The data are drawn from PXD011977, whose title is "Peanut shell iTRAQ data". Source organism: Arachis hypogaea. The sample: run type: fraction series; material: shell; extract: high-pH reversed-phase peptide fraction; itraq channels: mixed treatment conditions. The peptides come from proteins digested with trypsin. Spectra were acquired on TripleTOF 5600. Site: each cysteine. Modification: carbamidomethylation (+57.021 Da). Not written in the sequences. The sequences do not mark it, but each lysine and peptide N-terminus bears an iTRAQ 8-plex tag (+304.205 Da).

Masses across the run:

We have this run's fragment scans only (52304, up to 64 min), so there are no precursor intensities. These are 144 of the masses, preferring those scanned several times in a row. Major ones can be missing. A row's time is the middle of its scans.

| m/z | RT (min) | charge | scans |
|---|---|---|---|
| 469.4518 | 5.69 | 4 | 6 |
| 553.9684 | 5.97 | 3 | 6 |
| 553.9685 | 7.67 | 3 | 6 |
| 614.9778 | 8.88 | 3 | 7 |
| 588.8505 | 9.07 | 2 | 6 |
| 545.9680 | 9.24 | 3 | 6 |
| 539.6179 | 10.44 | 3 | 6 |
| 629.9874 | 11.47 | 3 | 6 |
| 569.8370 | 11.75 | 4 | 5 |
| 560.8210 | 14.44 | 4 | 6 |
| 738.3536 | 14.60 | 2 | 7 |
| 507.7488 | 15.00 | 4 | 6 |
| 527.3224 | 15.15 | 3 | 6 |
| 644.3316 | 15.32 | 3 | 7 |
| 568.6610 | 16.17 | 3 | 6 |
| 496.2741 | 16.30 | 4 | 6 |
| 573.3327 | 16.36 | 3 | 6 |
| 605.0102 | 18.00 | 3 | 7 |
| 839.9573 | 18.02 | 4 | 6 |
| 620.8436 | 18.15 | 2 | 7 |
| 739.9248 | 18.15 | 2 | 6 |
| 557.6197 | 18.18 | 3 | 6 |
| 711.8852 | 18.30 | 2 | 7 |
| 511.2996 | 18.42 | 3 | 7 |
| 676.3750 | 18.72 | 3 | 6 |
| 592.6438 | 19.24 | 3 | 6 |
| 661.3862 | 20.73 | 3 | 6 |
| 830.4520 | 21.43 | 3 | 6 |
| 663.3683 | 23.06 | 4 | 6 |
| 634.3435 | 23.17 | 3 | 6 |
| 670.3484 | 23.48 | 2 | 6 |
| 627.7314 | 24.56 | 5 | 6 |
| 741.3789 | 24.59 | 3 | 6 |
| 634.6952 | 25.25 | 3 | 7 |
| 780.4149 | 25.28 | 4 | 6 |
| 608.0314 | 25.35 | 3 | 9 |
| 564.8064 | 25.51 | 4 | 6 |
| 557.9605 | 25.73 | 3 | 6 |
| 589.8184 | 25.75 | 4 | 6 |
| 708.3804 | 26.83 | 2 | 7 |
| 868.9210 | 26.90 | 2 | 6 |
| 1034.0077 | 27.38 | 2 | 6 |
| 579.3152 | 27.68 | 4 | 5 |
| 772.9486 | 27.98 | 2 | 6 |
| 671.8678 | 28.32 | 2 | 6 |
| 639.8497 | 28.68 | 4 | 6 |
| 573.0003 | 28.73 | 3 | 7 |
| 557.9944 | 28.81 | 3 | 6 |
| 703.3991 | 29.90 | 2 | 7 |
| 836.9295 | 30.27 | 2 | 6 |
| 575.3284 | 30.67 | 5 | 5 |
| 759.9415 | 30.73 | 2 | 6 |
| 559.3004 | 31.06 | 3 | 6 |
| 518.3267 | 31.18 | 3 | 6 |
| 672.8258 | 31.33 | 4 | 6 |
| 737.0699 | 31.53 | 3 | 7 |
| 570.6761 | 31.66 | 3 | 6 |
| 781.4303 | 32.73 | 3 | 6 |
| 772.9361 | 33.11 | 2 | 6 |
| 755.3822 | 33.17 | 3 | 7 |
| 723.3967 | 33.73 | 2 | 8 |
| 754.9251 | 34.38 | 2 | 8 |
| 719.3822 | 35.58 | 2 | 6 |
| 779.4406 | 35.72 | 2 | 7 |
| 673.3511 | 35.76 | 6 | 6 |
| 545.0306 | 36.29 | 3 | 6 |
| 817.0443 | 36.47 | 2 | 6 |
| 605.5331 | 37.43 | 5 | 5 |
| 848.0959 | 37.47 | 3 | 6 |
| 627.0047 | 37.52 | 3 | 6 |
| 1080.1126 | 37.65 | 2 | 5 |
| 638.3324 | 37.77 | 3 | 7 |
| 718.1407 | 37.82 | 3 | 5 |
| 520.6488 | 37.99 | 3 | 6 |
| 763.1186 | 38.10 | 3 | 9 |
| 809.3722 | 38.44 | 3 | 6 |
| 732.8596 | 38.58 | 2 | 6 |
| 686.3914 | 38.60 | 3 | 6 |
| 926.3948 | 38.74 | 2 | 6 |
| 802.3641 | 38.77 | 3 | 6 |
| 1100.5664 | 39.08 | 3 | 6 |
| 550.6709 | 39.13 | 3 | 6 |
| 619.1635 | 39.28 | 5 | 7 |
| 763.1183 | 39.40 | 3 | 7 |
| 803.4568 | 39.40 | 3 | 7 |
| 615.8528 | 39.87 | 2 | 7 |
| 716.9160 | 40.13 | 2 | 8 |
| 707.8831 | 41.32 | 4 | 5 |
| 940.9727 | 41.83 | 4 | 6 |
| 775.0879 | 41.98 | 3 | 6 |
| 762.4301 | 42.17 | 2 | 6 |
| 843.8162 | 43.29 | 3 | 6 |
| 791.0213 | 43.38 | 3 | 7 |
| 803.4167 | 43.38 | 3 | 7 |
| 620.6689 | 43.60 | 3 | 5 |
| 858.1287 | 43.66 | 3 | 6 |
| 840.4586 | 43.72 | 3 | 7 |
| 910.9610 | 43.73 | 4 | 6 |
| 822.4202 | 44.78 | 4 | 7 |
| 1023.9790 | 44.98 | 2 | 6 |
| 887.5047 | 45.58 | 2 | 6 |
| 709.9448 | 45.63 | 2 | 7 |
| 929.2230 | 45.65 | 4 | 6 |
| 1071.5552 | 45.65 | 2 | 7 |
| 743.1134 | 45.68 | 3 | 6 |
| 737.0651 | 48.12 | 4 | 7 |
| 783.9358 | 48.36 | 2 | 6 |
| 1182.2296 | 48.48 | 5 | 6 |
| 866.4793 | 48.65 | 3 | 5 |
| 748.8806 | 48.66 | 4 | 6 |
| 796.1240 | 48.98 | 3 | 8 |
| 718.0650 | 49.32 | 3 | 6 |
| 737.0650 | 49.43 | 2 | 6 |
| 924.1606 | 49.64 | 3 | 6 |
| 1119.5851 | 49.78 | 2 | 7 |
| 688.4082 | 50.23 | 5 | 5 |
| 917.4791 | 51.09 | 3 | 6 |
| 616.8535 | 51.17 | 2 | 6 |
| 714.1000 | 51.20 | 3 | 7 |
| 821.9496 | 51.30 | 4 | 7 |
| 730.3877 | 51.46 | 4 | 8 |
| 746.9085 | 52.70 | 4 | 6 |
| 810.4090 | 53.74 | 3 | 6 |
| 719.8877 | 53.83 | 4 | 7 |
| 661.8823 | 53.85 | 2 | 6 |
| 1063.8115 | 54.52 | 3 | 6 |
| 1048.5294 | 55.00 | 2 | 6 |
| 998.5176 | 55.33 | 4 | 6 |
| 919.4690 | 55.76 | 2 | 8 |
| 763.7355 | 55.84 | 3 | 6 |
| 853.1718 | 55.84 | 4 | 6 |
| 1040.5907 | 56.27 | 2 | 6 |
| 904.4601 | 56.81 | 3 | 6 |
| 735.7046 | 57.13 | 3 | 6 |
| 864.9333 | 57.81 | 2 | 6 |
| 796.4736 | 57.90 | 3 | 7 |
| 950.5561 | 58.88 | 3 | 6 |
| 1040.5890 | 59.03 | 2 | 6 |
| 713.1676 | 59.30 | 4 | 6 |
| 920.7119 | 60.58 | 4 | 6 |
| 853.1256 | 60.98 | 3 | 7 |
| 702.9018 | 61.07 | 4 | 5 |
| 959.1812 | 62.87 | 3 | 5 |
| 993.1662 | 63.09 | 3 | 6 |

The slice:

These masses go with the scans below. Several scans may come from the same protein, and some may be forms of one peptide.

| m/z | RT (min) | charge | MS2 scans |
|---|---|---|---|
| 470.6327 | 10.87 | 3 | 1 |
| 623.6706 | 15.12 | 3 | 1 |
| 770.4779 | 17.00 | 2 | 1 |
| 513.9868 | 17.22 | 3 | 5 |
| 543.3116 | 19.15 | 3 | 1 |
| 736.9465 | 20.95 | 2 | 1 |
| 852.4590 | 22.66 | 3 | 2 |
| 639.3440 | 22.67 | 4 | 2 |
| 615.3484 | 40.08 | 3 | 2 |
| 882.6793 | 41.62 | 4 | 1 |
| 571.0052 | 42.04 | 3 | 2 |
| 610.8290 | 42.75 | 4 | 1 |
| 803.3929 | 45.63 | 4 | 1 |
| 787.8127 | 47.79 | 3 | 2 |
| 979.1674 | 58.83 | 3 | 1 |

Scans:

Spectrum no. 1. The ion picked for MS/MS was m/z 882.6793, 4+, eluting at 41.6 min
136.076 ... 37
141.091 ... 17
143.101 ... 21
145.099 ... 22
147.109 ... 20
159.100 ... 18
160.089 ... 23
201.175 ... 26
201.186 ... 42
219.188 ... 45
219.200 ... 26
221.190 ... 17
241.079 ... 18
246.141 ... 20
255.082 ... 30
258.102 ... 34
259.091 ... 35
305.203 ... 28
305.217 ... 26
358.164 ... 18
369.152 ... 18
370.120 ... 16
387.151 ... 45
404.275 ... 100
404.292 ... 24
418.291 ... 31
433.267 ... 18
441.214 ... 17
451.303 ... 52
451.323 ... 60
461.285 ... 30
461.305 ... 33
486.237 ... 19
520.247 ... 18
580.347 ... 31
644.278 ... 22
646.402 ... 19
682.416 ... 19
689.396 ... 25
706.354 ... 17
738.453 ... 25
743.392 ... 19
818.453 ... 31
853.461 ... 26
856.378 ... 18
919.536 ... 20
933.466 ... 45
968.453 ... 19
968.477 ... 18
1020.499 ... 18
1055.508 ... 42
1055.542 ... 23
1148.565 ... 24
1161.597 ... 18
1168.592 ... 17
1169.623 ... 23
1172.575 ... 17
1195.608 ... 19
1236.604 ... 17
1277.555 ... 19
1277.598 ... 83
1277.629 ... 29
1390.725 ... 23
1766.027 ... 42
What each peak is:
y1 +K	451.323
b1 +V	404.275
b2 +G	461.305
b4 +PM	689.396
b5 +E	818.453
b6 +D	933.466
b7 +S	1020.499
b8 +Q	1148.565
b9 +E	1277.598
internal EEV	358.164
internal EEQ	387.151
Call: VGPMEDSQEIEEQVQEEVISDNGTEK
How sure: high, 90%

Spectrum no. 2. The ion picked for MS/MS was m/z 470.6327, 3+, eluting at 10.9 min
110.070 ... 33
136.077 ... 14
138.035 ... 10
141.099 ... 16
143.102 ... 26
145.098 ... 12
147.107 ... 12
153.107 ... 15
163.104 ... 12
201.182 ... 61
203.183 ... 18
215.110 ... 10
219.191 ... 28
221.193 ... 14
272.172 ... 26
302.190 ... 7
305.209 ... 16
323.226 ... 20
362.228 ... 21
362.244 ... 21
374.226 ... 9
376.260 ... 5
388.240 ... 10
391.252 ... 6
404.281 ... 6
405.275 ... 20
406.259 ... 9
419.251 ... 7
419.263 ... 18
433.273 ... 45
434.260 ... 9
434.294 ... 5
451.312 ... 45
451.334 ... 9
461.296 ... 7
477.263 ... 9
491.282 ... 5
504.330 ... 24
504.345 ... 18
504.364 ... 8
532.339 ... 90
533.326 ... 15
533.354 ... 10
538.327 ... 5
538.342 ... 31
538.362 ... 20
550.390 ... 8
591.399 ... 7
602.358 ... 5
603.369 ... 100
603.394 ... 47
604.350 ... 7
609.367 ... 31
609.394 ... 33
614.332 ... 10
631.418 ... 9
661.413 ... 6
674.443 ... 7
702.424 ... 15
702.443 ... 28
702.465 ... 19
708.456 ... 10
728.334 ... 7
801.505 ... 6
What each peak is:
y1 +K	451.312
y2 +S	538.342
y3 +A	609.394
y4 +V	708.456
b1 +G	362.228
b2 +A	433.273
b3 +V	532.339
b4 +A	603.369
b5 +V	702.443
b6 +V	801.505
y1-NH3	434.294
a2	405.275
a3	504.345
a5	674.443
intact tag	305.209
Call: GAVAVVASK
How sure: very high, 99%

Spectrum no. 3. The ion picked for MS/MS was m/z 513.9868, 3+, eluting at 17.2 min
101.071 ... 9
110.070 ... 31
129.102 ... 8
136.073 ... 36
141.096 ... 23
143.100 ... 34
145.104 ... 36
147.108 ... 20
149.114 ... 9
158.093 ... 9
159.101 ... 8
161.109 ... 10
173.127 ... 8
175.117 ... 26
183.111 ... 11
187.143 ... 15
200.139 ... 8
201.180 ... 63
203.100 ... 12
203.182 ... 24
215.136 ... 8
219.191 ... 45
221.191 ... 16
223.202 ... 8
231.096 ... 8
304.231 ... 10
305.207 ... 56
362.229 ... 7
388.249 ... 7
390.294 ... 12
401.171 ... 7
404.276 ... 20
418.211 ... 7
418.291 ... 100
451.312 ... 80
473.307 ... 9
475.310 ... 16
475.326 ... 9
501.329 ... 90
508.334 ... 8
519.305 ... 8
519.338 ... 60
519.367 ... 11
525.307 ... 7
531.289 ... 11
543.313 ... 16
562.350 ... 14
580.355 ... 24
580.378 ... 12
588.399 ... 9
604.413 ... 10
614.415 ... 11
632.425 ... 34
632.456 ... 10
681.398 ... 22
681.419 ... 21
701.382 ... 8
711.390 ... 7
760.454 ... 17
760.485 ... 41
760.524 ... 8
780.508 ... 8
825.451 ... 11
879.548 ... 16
What each peak is:
y1 +K	451.312
y2 +E	580.355
y3 +T	681.398
b1 +I	418.291
b2 +T	519.338
b3 +L	632.425
b4 +Q	760.485
y2-H2O	562.350
b2-H2O	501.329
b3-H2O	614.415
a1	390.294
imm Q	101.071
intact tag	305.207
Call: ITLQVTEK
How sure: very high, 99%

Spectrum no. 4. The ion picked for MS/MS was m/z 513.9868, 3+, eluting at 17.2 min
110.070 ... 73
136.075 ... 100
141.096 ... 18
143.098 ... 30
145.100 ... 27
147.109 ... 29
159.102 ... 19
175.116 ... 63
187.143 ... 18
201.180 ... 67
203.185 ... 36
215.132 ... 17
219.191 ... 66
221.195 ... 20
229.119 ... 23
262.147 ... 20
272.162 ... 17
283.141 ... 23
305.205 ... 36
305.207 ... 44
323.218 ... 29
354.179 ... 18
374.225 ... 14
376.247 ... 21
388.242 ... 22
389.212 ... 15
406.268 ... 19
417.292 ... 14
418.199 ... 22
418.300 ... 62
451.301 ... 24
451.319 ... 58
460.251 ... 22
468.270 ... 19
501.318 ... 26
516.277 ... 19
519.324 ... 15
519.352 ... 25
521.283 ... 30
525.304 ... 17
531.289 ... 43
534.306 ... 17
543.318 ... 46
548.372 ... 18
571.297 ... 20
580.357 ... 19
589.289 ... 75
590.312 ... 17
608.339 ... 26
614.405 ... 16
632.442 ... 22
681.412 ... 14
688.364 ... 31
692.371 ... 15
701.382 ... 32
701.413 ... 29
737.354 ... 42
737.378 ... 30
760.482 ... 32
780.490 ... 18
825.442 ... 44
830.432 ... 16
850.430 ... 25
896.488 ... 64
Same precursor as scan 3 and at about the same time. The peaks in common include scan 3's b1, b4, y1, y2 and y3.
What each peak is:
y1 +K	451.319
y2 +E	580.357
y3 +T	681.412
y4 +V	780.490
b1 +I	418.300
b2 +T	519.352
b3 +L	632.442
b4 +Q	760.482
Call: ITLQVTEK
How sure: high, 90%

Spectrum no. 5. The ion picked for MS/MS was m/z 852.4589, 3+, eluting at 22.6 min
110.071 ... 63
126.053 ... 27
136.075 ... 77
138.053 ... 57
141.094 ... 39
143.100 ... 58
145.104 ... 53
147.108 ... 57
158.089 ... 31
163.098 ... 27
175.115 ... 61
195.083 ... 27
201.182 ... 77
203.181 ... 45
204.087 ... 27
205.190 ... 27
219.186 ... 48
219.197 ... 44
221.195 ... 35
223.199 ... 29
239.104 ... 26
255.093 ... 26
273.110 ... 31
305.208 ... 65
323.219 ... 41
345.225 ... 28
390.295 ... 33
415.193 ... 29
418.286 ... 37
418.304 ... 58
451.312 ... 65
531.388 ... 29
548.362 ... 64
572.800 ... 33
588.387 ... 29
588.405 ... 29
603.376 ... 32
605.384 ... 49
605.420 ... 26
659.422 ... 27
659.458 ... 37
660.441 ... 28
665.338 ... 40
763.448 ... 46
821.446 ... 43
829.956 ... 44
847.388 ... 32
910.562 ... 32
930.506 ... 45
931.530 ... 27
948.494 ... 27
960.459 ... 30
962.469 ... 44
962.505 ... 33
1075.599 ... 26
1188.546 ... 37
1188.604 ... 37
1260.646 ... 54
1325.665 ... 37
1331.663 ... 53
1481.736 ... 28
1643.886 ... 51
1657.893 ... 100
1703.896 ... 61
What each peak is:
y3 +AVR	345.225
y9	930.506
y11 +EE	1188.604
y12 +H	1325.665
y14 +VG	1481.736
b1 +L	418.304
b2 +I	531.388
b3 +G	588.405
b7	910.562
a1	390.295
imm H	110.071
imm Y	136.075
Call: LIGAPPGYVGHEEGGQLTEAVR isolated at M+1
How sure: high, 90%

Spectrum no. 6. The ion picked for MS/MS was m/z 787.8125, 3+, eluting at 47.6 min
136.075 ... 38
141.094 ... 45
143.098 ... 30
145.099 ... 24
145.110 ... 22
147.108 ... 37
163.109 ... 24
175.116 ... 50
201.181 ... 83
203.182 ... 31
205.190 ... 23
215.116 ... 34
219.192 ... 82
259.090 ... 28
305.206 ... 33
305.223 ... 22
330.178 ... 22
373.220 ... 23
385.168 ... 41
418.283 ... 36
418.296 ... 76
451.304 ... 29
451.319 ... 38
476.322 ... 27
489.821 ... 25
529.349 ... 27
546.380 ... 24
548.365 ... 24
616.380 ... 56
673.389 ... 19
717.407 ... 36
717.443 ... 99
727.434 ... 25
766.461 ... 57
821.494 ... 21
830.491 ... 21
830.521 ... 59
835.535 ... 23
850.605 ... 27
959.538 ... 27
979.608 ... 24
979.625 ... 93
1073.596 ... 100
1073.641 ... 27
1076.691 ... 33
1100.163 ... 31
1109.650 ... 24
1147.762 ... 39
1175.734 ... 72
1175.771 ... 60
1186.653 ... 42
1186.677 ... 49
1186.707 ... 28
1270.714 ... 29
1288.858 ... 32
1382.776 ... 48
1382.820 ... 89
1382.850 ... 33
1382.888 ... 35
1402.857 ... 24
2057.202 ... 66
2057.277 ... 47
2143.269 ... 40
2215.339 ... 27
What each peak is:
y1 +R	175.116
y5	529.349
y6 +S	616.380
y8 +IT	830.521
y9 +E	959.538
y10 +N	1073.596
y11 +L	1186.677
y13 +PV	1382.820
b1 +L	418.296
b2 +K	850.605
b3 +E	979.625
b4 +P	1076.691
b5 +V	1175.771
b6 +L	1288.858
b8^2 +NE	766.461
y2-NH3	215.116
a5	1147.762
Call: LKEPVLNEITSALIGR
How sure: very high, 99%

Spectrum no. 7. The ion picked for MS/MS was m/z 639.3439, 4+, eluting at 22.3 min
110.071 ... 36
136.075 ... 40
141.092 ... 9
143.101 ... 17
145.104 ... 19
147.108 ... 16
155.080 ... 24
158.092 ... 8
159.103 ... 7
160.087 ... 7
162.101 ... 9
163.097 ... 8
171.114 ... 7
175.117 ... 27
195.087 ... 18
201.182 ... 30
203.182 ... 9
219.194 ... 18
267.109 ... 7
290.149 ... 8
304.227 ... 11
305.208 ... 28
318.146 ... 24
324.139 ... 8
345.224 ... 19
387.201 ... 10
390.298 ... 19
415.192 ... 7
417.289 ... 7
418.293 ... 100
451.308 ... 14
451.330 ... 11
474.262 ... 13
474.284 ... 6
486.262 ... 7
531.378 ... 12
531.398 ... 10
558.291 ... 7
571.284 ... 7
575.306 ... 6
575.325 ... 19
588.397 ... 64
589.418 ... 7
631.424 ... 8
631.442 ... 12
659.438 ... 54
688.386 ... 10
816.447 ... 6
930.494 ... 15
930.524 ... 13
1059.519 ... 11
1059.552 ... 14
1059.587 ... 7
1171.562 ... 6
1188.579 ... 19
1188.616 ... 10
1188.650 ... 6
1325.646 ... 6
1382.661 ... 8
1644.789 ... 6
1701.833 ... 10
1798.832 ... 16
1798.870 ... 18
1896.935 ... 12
What each peak is:
y1 +R	175.117
y3 +AV	345.224
y4 +E	474.262
y5 +T	575.306
y6 +L	688.386
y7 +Q	816.447
y9 +GG	930.494
y10 +E	1059.552
y11 +E	1188.579
y12 +H	1325.646
y13 +G	1382.661
y15 +YV	1644.789
y16 +G	1701.833
y17 +P	1798.870
b1 +L	418.293
b2 +I	531.378
b3 +G	588.397
b4 +A	659.438
y1-NH3	158.092
y5-NH3	558.291
y11-NH3	1171.562
a1	390.298
a4	631.442
internal PG	155.080
internal GH	195.087
internal HE	267.109
internal PGY	318.146
internal PPGY	415.192
internal PPGYVG	571.284
imm H	110.071
imm Y	136.075
intact tag	305.208
Call: LIGAPPGYVGHEEGGQLTEAVR
How sure: very high, 99%

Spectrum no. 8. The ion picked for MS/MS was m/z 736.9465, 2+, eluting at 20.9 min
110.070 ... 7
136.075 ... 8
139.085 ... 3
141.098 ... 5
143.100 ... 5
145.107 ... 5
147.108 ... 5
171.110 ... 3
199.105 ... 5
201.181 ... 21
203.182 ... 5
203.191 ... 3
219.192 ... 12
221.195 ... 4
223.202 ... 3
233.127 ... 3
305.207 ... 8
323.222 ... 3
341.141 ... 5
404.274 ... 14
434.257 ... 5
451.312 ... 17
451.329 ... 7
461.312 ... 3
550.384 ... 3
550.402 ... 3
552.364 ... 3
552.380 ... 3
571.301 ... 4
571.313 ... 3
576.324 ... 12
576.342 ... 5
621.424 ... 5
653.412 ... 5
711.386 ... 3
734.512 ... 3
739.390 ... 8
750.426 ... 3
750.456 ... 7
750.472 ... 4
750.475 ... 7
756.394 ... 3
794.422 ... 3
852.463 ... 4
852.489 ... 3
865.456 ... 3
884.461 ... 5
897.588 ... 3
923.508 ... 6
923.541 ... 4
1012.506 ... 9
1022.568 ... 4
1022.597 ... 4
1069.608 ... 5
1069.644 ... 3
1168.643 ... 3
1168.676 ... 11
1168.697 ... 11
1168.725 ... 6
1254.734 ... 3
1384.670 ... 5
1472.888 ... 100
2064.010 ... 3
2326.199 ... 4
What each peak is:
y1 +K	451.312
y2 +V	550.384
y3 +A	621.424
y4 +L	734.512
y5 +Y	897.588
y7 +GD	1069.608
b1 +V	404.274
b3 +GD	576.324
b4 +Y	739.390
b5 +L	852.489
b6 +A	923.508
b7 +V	1022.597
p	1472.888
imm Y	136.075
Call: VGDYLAVK
How sure: very high, 99%

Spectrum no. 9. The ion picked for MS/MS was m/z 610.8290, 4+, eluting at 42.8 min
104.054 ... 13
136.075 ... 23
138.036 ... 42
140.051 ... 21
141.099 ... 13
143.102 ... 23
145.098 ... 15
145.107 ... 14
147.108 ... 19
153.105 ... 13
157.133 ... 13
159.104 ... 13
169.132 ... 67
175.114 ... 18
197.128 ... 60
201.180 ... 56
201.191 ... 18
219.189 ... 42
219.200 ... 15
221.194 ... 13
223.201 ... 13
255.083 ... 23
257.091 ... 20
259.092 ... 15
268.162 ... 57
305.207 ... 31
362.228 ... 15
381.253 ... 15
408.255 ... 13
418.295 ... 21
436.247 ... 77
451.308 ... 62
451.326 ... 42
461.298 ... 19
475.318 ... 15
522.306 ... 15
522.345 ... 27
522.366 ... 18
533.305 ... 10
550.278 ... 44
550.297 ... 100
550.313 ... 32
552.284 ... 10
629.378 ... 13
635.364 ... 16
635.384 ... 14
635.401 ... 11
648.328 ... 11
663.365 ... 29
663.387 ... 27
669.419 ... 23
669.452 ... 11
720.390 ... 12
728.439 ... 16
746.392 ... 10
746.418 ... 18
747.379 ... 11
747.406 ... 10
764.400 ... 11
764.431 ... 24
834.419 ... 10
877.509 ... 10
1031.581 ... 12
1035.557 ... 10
What each peak is: none
Call: unassigned

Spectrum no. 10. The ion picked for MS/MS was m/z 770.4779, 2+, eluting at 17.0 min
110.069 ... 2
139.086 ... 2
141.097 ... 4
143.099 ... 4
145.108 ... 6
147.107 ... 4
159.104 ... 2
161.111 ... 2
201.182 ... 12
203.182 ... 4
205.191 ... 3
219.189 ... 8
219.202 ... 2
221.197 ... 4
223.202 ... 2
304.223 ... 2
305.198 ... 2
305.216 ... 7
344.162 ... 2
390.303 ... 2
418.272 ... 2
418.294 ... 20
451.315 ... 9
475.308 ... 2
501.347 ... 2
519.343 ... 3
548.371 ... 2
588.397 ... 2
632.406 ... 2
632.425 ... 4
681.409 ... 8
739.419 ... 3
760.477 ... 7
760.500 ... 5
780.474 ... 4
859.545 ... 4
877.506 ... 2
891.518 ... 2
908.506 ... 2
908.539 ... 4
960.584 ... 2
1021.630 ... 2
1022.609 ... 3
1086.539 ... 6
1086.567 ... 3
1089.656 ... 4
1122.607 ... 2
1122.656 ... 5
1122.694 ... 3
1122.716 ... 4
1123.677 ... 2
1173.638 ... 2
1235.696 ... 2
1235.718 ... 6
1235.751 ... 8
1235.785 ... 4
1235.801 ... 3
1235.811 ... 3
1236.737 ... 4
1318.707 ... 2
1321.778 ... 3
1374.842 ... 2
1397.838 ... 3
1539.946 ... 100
The same neutral mass as scan 3, in a different charge state and at about the same time. Recurring here: that scan's b1, b2, b3, b4, y1 and y3.
What each peak is:
y1 +K	451.315
y3 +TE	681.409
y4 +V	780.474
y5 +Q	908.539
y6 +L	1021.630
y7 +T	1122.656
b1 +I	418.294
b2 +T	519.343
b3 +L	632.425
b4 +Q	760.477
b5 +V	859.545
b7 +TE	1089.656
y5-NH3	891.518
a1	390.303
p	1539.946
Call: ITLQVTEK
How sure: very high, 99%

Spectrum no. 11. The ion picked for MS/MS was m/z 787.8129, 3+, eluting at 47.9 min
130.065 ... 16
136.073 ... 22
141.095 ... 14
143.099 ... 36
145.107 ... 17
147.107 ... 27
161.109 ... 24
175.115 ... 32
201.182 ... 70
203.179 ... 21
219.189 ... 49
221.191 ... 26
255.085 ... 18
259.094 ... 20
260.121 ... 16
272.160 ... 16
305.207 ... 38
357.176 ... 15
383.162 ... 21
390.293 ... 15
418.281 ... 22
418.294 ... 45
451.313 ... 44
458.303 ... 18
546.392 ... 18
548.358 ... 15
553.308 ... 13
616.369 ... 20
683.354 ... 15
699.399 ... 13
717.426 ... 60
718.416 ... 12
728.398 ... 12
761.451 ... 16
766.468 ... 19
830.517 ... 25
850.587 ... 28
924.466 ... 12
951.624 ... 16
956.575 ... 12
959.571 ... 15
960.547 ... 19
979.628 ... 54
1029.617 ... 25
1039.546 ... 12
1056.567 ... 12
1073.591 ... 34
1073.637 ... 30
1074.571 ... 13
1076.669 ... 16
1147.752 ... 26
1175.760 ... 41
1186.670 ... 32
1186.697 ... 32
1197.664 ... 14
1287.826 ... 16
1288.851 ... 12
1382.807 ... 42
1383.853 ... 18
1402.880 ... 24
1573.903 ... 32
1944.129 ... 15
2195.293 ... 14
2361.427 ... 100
Same precursor as scan 6 and at about the same time. Recurring here: scan 6's b5, b6, b8^2, y6, y8, y10, y11 and y13.
What each peak is:
y4	458.303
y6 +SA	616.369
y7 +T	717.426
y8 +I	830.517
y9 +E	959.571
y10 +N	1073.591
y11 +L	1186.670
y13 +PV	1382.807
y15 +KE	1944.129
b1 +L	418.294
b2 +K	850.587
b3 +E	979.628
b5 +PV	1175.760
b6 +L	1288.851
b7 +N	1402.880
b8^2 +E	766.468
y10-NH3	1056.567
p	2361.427
internal TSA	260.121
internal SAL	272.160
internal LNE	357.176
Call: LKEPVLNEITSALIGR
How sure: very high, 99%

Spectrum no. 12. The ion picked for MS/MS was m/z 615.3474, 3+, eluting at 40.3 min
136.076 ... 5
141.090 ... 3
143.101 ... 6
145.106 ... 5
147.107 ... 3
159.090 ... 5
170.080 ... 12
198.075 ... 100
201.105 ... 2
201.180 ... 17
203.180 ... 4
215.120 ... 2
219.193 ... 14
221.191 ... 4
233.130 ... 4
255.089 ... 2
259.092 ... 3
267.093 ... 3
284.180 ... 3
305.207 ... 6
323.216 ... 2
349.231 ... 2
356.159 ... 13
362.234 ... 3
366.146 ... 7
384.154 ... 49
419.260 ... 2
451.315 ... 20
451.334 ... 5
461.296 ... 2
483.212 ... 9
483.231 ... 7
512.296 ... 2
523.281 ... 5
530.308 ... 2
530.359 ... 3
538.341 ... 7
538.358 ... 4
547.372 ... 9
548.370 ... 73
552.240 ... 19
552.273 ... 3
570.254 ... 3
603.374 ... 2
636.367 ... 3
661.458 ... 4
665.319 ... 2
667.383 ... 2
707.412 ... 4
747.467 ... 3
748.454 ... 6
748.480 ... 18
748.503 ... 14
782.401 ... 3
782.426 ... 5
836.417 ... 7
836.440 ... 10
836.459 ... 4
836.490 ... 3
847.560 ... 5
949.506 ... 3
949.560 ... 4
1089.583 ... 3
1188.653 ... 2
What each peak is:
y1 +K	451.315
y2 +S	538.358
y3 +E	667.383
y4 +D	782.426
b2 +MS	523.281
b3 +L	636.367
b4 +A	707.412
b5 +E	836.440
Call: MSLAELLDESK
How sure: high, 90%

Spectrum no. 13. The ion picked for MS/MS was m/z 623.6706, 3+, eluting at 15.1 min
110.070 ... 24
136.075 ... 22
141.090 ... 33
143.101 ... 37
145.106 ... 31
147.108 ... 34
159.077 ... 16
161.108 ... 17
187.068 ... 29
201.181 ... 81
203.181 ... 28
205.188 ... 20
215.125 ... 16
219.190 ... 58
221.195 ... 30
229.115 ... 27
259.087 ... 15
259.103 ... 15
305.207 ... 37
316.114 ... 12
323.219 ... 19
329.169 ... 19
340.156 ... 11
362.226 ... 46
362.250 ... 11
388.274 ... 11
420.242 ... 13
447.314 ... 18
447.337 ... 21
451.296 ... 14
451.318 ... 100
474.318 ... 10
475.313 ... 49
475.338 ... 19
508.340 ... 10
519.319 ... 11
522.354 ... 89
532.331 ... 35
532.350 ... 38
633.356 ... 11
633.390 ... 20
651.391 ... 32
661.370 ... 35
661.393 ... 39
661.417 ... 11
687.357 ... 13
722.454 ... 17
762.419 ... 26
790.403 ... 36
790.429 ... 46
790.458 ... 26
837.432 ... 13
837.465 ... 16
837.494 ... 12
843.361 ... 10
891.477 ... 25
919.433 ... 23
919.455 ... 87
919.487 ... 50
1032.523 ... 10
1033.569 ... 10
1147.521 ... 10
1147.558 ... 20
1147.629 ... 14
What each peak is:
y1 +K	451.318
y2 +A	522.354
y3 +E	651.391
y5 +DA	837.465
b1 +G	362.226
b2 +L	475.313
b3 +G	532.331
b4 +E	661.393
b5 +E	790.429
b6 +E	919.455
b8 +LD	1147.558
y3-H2O	633.390
a2	447.314
a5	762.419
internal GEE	316.114
Call: GLGEEELDAEAK
How sure: very high, 99%

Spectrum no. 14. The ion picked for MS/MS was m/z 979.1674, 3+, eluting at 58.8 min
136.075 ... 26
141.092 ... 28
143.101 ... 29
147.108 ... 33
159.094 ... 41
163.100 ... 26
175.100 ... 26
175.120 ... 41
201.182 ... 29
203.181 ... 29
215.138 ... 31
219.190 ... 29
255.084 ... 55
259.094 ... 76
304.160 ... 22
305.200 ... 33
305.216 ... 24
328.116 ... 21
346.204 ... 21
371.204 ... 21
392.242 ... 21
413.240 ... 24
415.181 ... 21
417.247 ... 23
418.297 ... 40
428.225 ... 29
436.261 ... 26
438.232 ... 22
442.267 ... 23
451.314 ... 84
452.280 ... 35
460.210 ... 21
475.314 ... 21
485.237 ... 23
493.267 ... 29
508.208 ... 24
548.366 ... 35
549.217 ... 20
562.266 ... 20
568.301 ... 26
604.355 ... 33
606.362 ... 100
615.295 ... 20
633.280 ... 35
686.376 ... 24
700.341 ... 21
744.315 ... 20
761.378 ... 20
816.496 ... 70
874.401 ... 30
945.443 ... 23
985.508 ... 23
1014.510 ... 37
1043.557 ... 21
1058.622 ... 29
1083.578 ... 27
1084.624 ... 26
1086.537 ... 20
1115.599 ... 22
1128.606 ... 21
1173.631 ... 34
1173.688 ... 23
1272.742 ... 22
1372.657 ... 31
What each peak is:
y1 +R	175.120
y2 +E	304.160
y5 +AEE	633.280
b1 +M	436.261
b2 +G	493.267
b3 +L	606.362
b5 +PL	816.496
b7 +LE	1058.622
b8 +D	1173.631
b9 +V	1272.742
y6-NH3	744.315
internal PLLED	568.301
Call: MGLPLLEDVVQSM(+15.99)EQAIQAEEER
How sure: high, 85%

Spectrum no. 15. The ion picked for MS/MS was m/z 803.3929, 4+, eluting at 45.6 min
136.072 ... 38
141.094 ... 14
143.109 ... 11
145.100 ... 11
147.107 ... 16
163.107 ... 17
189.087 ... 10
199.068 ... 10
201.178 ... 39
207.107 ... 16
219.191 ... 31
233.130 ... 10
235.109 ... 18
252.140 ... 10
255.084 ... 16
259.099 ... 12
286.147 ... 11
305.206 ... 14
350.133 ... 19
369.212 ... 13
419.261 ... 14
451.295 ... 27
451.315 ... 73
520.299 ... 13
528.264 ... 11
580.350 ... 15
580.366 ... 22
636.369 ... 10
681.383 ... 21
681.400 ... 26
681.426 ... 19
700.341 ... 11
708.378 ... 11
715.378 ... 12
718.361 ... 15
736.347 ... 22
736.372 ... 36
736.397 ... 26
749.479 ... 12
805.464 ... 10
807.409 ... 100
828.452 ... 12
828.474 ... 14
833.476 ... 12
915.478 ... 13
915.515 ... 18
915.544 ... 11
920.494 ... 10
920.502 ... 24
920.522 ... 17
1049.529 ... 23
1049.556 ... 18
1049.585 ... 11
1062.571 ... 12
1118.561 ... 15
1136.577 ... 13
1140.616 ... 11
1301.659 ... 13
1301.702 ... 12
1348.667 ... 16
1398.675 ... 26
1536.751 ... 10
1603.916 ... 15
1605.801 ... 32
What each peak is:
y1 +K	451.315
y2 +E	580.366
y3 +T	681.400
y4 +F	828.474
y5 +S	915.515
y6 +F	1062.571
y9 +N(+0.98)GN	1348.667
y10^2 +S	718.361
y11 +T	1536.751
b1 +N	419.261
b2 +T	520.299
b4 +SE	736.372
b5 +A	807.409
b6 +L	920.502
b7 +E	1049.529
b8 +S	1136.577
b10 +FD	1398.675
b8-H2O	1118.561
a4	708.378
internal SFD	350.133
Call: NTSEALESFDYITSN(+0.98)GNFSFTEK
How sure: moderate, 80%
Runners-up: NTSEALESFDYITSNGN(+0.98)FSFTEK (very low, 15%)

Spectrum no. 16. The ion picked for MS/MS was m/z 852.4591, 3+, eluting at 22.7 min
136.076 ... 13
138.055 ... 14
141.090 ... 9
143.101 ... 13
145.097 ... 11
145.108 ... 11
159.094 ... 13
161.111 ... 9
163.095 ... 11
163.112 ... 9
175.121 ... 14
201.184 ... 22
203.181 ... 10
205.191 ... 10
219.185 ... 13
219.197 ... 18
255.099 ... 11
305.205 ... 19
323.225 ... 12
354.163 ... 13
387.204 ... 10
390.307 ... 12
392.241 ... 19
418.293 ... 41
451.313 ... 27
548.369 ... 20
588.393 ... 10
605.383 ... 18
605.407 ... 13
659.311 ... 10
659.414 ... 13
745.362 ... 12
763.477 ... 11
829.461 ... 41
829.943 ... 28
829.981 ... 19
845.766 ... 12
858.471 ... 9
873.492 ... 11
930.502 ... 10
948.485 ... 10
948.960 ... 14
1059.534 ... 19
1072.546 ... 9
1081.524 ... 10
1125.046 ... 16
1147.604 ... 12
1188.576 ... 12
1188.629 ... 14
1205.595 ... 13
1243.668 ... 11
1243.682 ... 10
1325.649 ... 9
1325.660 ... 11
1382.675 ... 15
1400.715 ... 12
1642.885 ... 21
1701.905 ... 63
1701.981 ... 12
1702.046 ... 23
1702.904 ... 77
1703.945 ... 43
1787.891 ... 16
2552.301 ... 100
What each peak is:
y1 +R	175.121
y8	873.492
y9 +G	930.502
y10 +E	1059.534
y11 +E	1188.576
y12 +H	1325.649
y13 +G	1382.675
b1 +L	418.293
b3 +IG	588.393
a1	390.307
imm Y	136.076
Call: LIGAPPGYVGHEEGGQLTEAVR isolated at M+1
How sure: high, 90%

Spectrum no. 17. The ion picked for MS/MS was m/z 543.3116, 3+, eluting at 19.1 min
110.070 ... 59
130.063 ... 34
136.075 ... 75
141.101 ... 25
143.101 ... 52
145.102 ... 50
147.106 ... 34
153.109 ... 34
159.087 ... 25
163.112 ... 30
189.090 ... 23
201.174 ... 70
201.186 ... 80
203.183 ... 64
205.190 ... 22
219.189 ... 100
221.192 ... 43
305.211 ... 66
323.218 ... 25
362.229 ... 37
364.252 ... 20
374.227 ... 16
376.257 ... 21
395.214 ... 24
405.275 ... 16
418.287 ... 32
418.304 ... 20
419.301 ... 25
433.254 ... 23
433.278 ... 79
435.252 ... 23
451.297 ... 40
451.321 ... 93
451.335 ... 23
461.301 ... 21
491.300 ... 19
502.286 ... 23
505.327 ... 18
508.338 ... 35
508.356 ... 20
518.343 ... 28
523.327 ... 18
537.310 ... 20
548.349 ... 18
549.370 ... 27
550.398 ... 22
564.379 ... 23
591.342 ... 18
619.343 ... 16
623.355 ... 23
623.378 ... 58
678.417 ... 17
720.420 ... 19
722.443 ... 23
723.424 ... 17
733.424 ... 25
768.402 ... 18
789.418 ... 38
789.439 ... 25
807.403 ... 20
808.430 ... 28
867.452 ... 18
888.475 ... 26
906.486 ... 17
What each peak is:
y1 +K	451.321
y2 +G	508.338
y3 +D	623.378
y4 +V	722.443
b1 +Q	433.278
b2 +W	619.343
b5 +TSV	906.486
b4-H2O	789.418
b5-H2O	888.475
a1	405.275
p-H2O^3	537.310
intact tag	305.211
Call: QWTSVVDGK
How sure: very high, 99%

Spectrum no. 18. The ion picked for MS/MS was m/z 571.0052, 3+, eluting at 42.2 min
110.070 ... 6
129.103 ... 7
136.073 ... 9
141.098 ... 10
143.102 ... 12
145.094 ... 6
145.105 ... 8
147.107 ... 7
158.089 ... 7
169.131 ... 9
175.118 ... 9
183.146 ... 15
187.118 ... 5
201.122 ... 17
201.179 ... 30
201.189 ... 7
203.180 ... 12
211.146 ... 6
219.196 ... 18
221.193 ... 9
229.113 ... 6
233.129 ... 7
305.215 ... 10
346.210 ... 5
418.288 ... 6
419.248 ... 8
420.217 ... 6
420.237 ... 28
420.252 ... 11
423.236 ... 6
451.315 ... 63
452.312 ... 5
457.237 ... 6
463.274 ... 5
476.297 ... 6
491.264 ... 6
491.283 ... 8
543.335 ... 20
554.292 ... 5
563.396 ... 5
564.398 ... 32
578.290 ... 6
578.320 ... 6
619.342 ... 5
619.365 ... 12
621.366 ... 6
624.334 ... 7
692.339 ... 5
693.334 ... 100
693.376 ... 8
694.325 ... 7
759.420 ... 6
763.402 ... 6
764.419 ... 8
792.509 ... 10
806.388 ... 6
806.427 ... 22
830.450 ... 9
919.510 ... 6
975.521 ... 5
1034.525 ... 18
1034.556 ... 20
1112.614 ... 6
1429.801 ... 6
What each peak is:
y1 +K	451.315
y2 +L	564.398
y4 +DI	792.509
b1 +D	420.237
b2 +A	491.283
b4 +SD	693.334
b5 +I	806.427
b6 +L	919.510
b7 +D	1034.525
a2	463.274
Call: DASDILDILK
How sure: very high, 99%

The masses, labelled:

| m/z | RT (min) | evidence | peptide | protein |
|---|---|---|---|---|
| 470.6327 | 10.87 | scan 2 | GAVAVVASK | UDP-N-acetylmuramoyl-L-alanyl-D-glutamate--2,6-diaminopimelate ligase MurE homolog, chloroplastic (A0A444ZYY2) |
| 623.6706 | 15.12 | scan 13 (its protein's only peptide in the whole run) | GLGEEELDAEAK | U4/U6.U5 tri-snRNP-associated protein (A0A445CWU3) (rests on one peptide) |
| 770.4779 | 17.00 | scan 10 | ITLQVTEK | Bet v I/Major latex protein domain-containing protein (A0A445C4Y7) |
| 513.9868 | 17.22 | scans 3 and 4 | ITLQVTEK | Bet v I/Major latex protein domain-containing protein (A0A445C4Y7) |
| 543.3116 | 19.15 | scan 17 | QWTSVVDGK | Bet v I/Major latex protein domain-containing protein (A0A445C4Y7) |
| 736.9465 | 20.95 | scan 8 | VGDYLAVK | NADH-cytochrome b5 reductase (A0A445CS99) |
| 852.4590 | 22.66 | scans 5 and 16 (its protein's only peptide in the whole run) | LIGAPPGYVGHEEGGQLTEAVR isolated at M+1 | Chaperone protein ClpB1 (A0A445EJN5) (rests on one peptide) |
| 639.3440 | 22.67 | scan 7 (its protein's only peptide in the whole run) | LIGAPPGYVGHEEGGQLTEAVR | Chaperone protein ClpB1 (A0A445EJN5) (rests on one peptide) |
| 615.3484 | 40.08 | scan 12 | MSLAELLDESK | UDP-N-acetylmuramoyl-L-alanyl-D-glutamate--2,6-diaminopimelate ligase MurE homolog, chloroplastic (A0A444ZYY2) |
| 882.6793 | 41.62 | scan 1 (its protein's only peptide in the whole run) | VGPMEDSQEIEEQVQEEVISDNGTEK | OTU domain-containing protein (A0A445CMB4) (rests on one peptide) |
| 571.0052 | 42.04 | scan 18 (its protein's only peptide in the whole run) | DASDILDILK | Uncharacterized protein (A0A445A1L1) (rests on one peptide) |
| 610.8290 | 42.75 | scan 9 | unassigned | - |
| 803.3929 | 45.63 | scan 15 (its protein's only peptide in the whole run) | NTSEALESFDYITSN(+0.98)GNFSFTEK (site uncertain) | Prostaglandin E synthase 2 (A0A445D1R4) (rests on one peptide) |
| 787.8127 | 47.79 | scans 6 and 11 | LKEPVLNEITSALIGR | Multiple inositol polyphosphate phosphatase 1 (A0A445B383) |
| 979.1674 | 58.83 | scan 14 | MGLPLLEDVVQSM(+15.99)EQAIQAEEER | Multiple inositol polyphosphate phosphatase 1 (A0A445B383) |

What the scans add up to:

- Scans 2 and 12: 2 peptides of UDP-N-acetylmuramoyl-L-alanyl-D-glutamate--2,6-diaminopimelate ligase MurE homolog, chloroplastic (Ahy_B03g064146, A0A444ZYY2). These scans cover residues 246-256 and 307-315 of its 785 residues.
- Scans 3, 4, 10 and 17: 2 peptides of Bet v I/Major latex protein domain-containing protein (Ahy_A07g031750, A0A445C4Y7). These scans cover residues 57-65 and 101-108 of its 152 residues.
- Scans 6, 11 and 14: 2 peptides of Multiple inositol polyphosphate phosphatase 1 (Ahy_A10g047693, A0A445B383). These scans cover residues 327-342 and 406-428 of its 594 residues.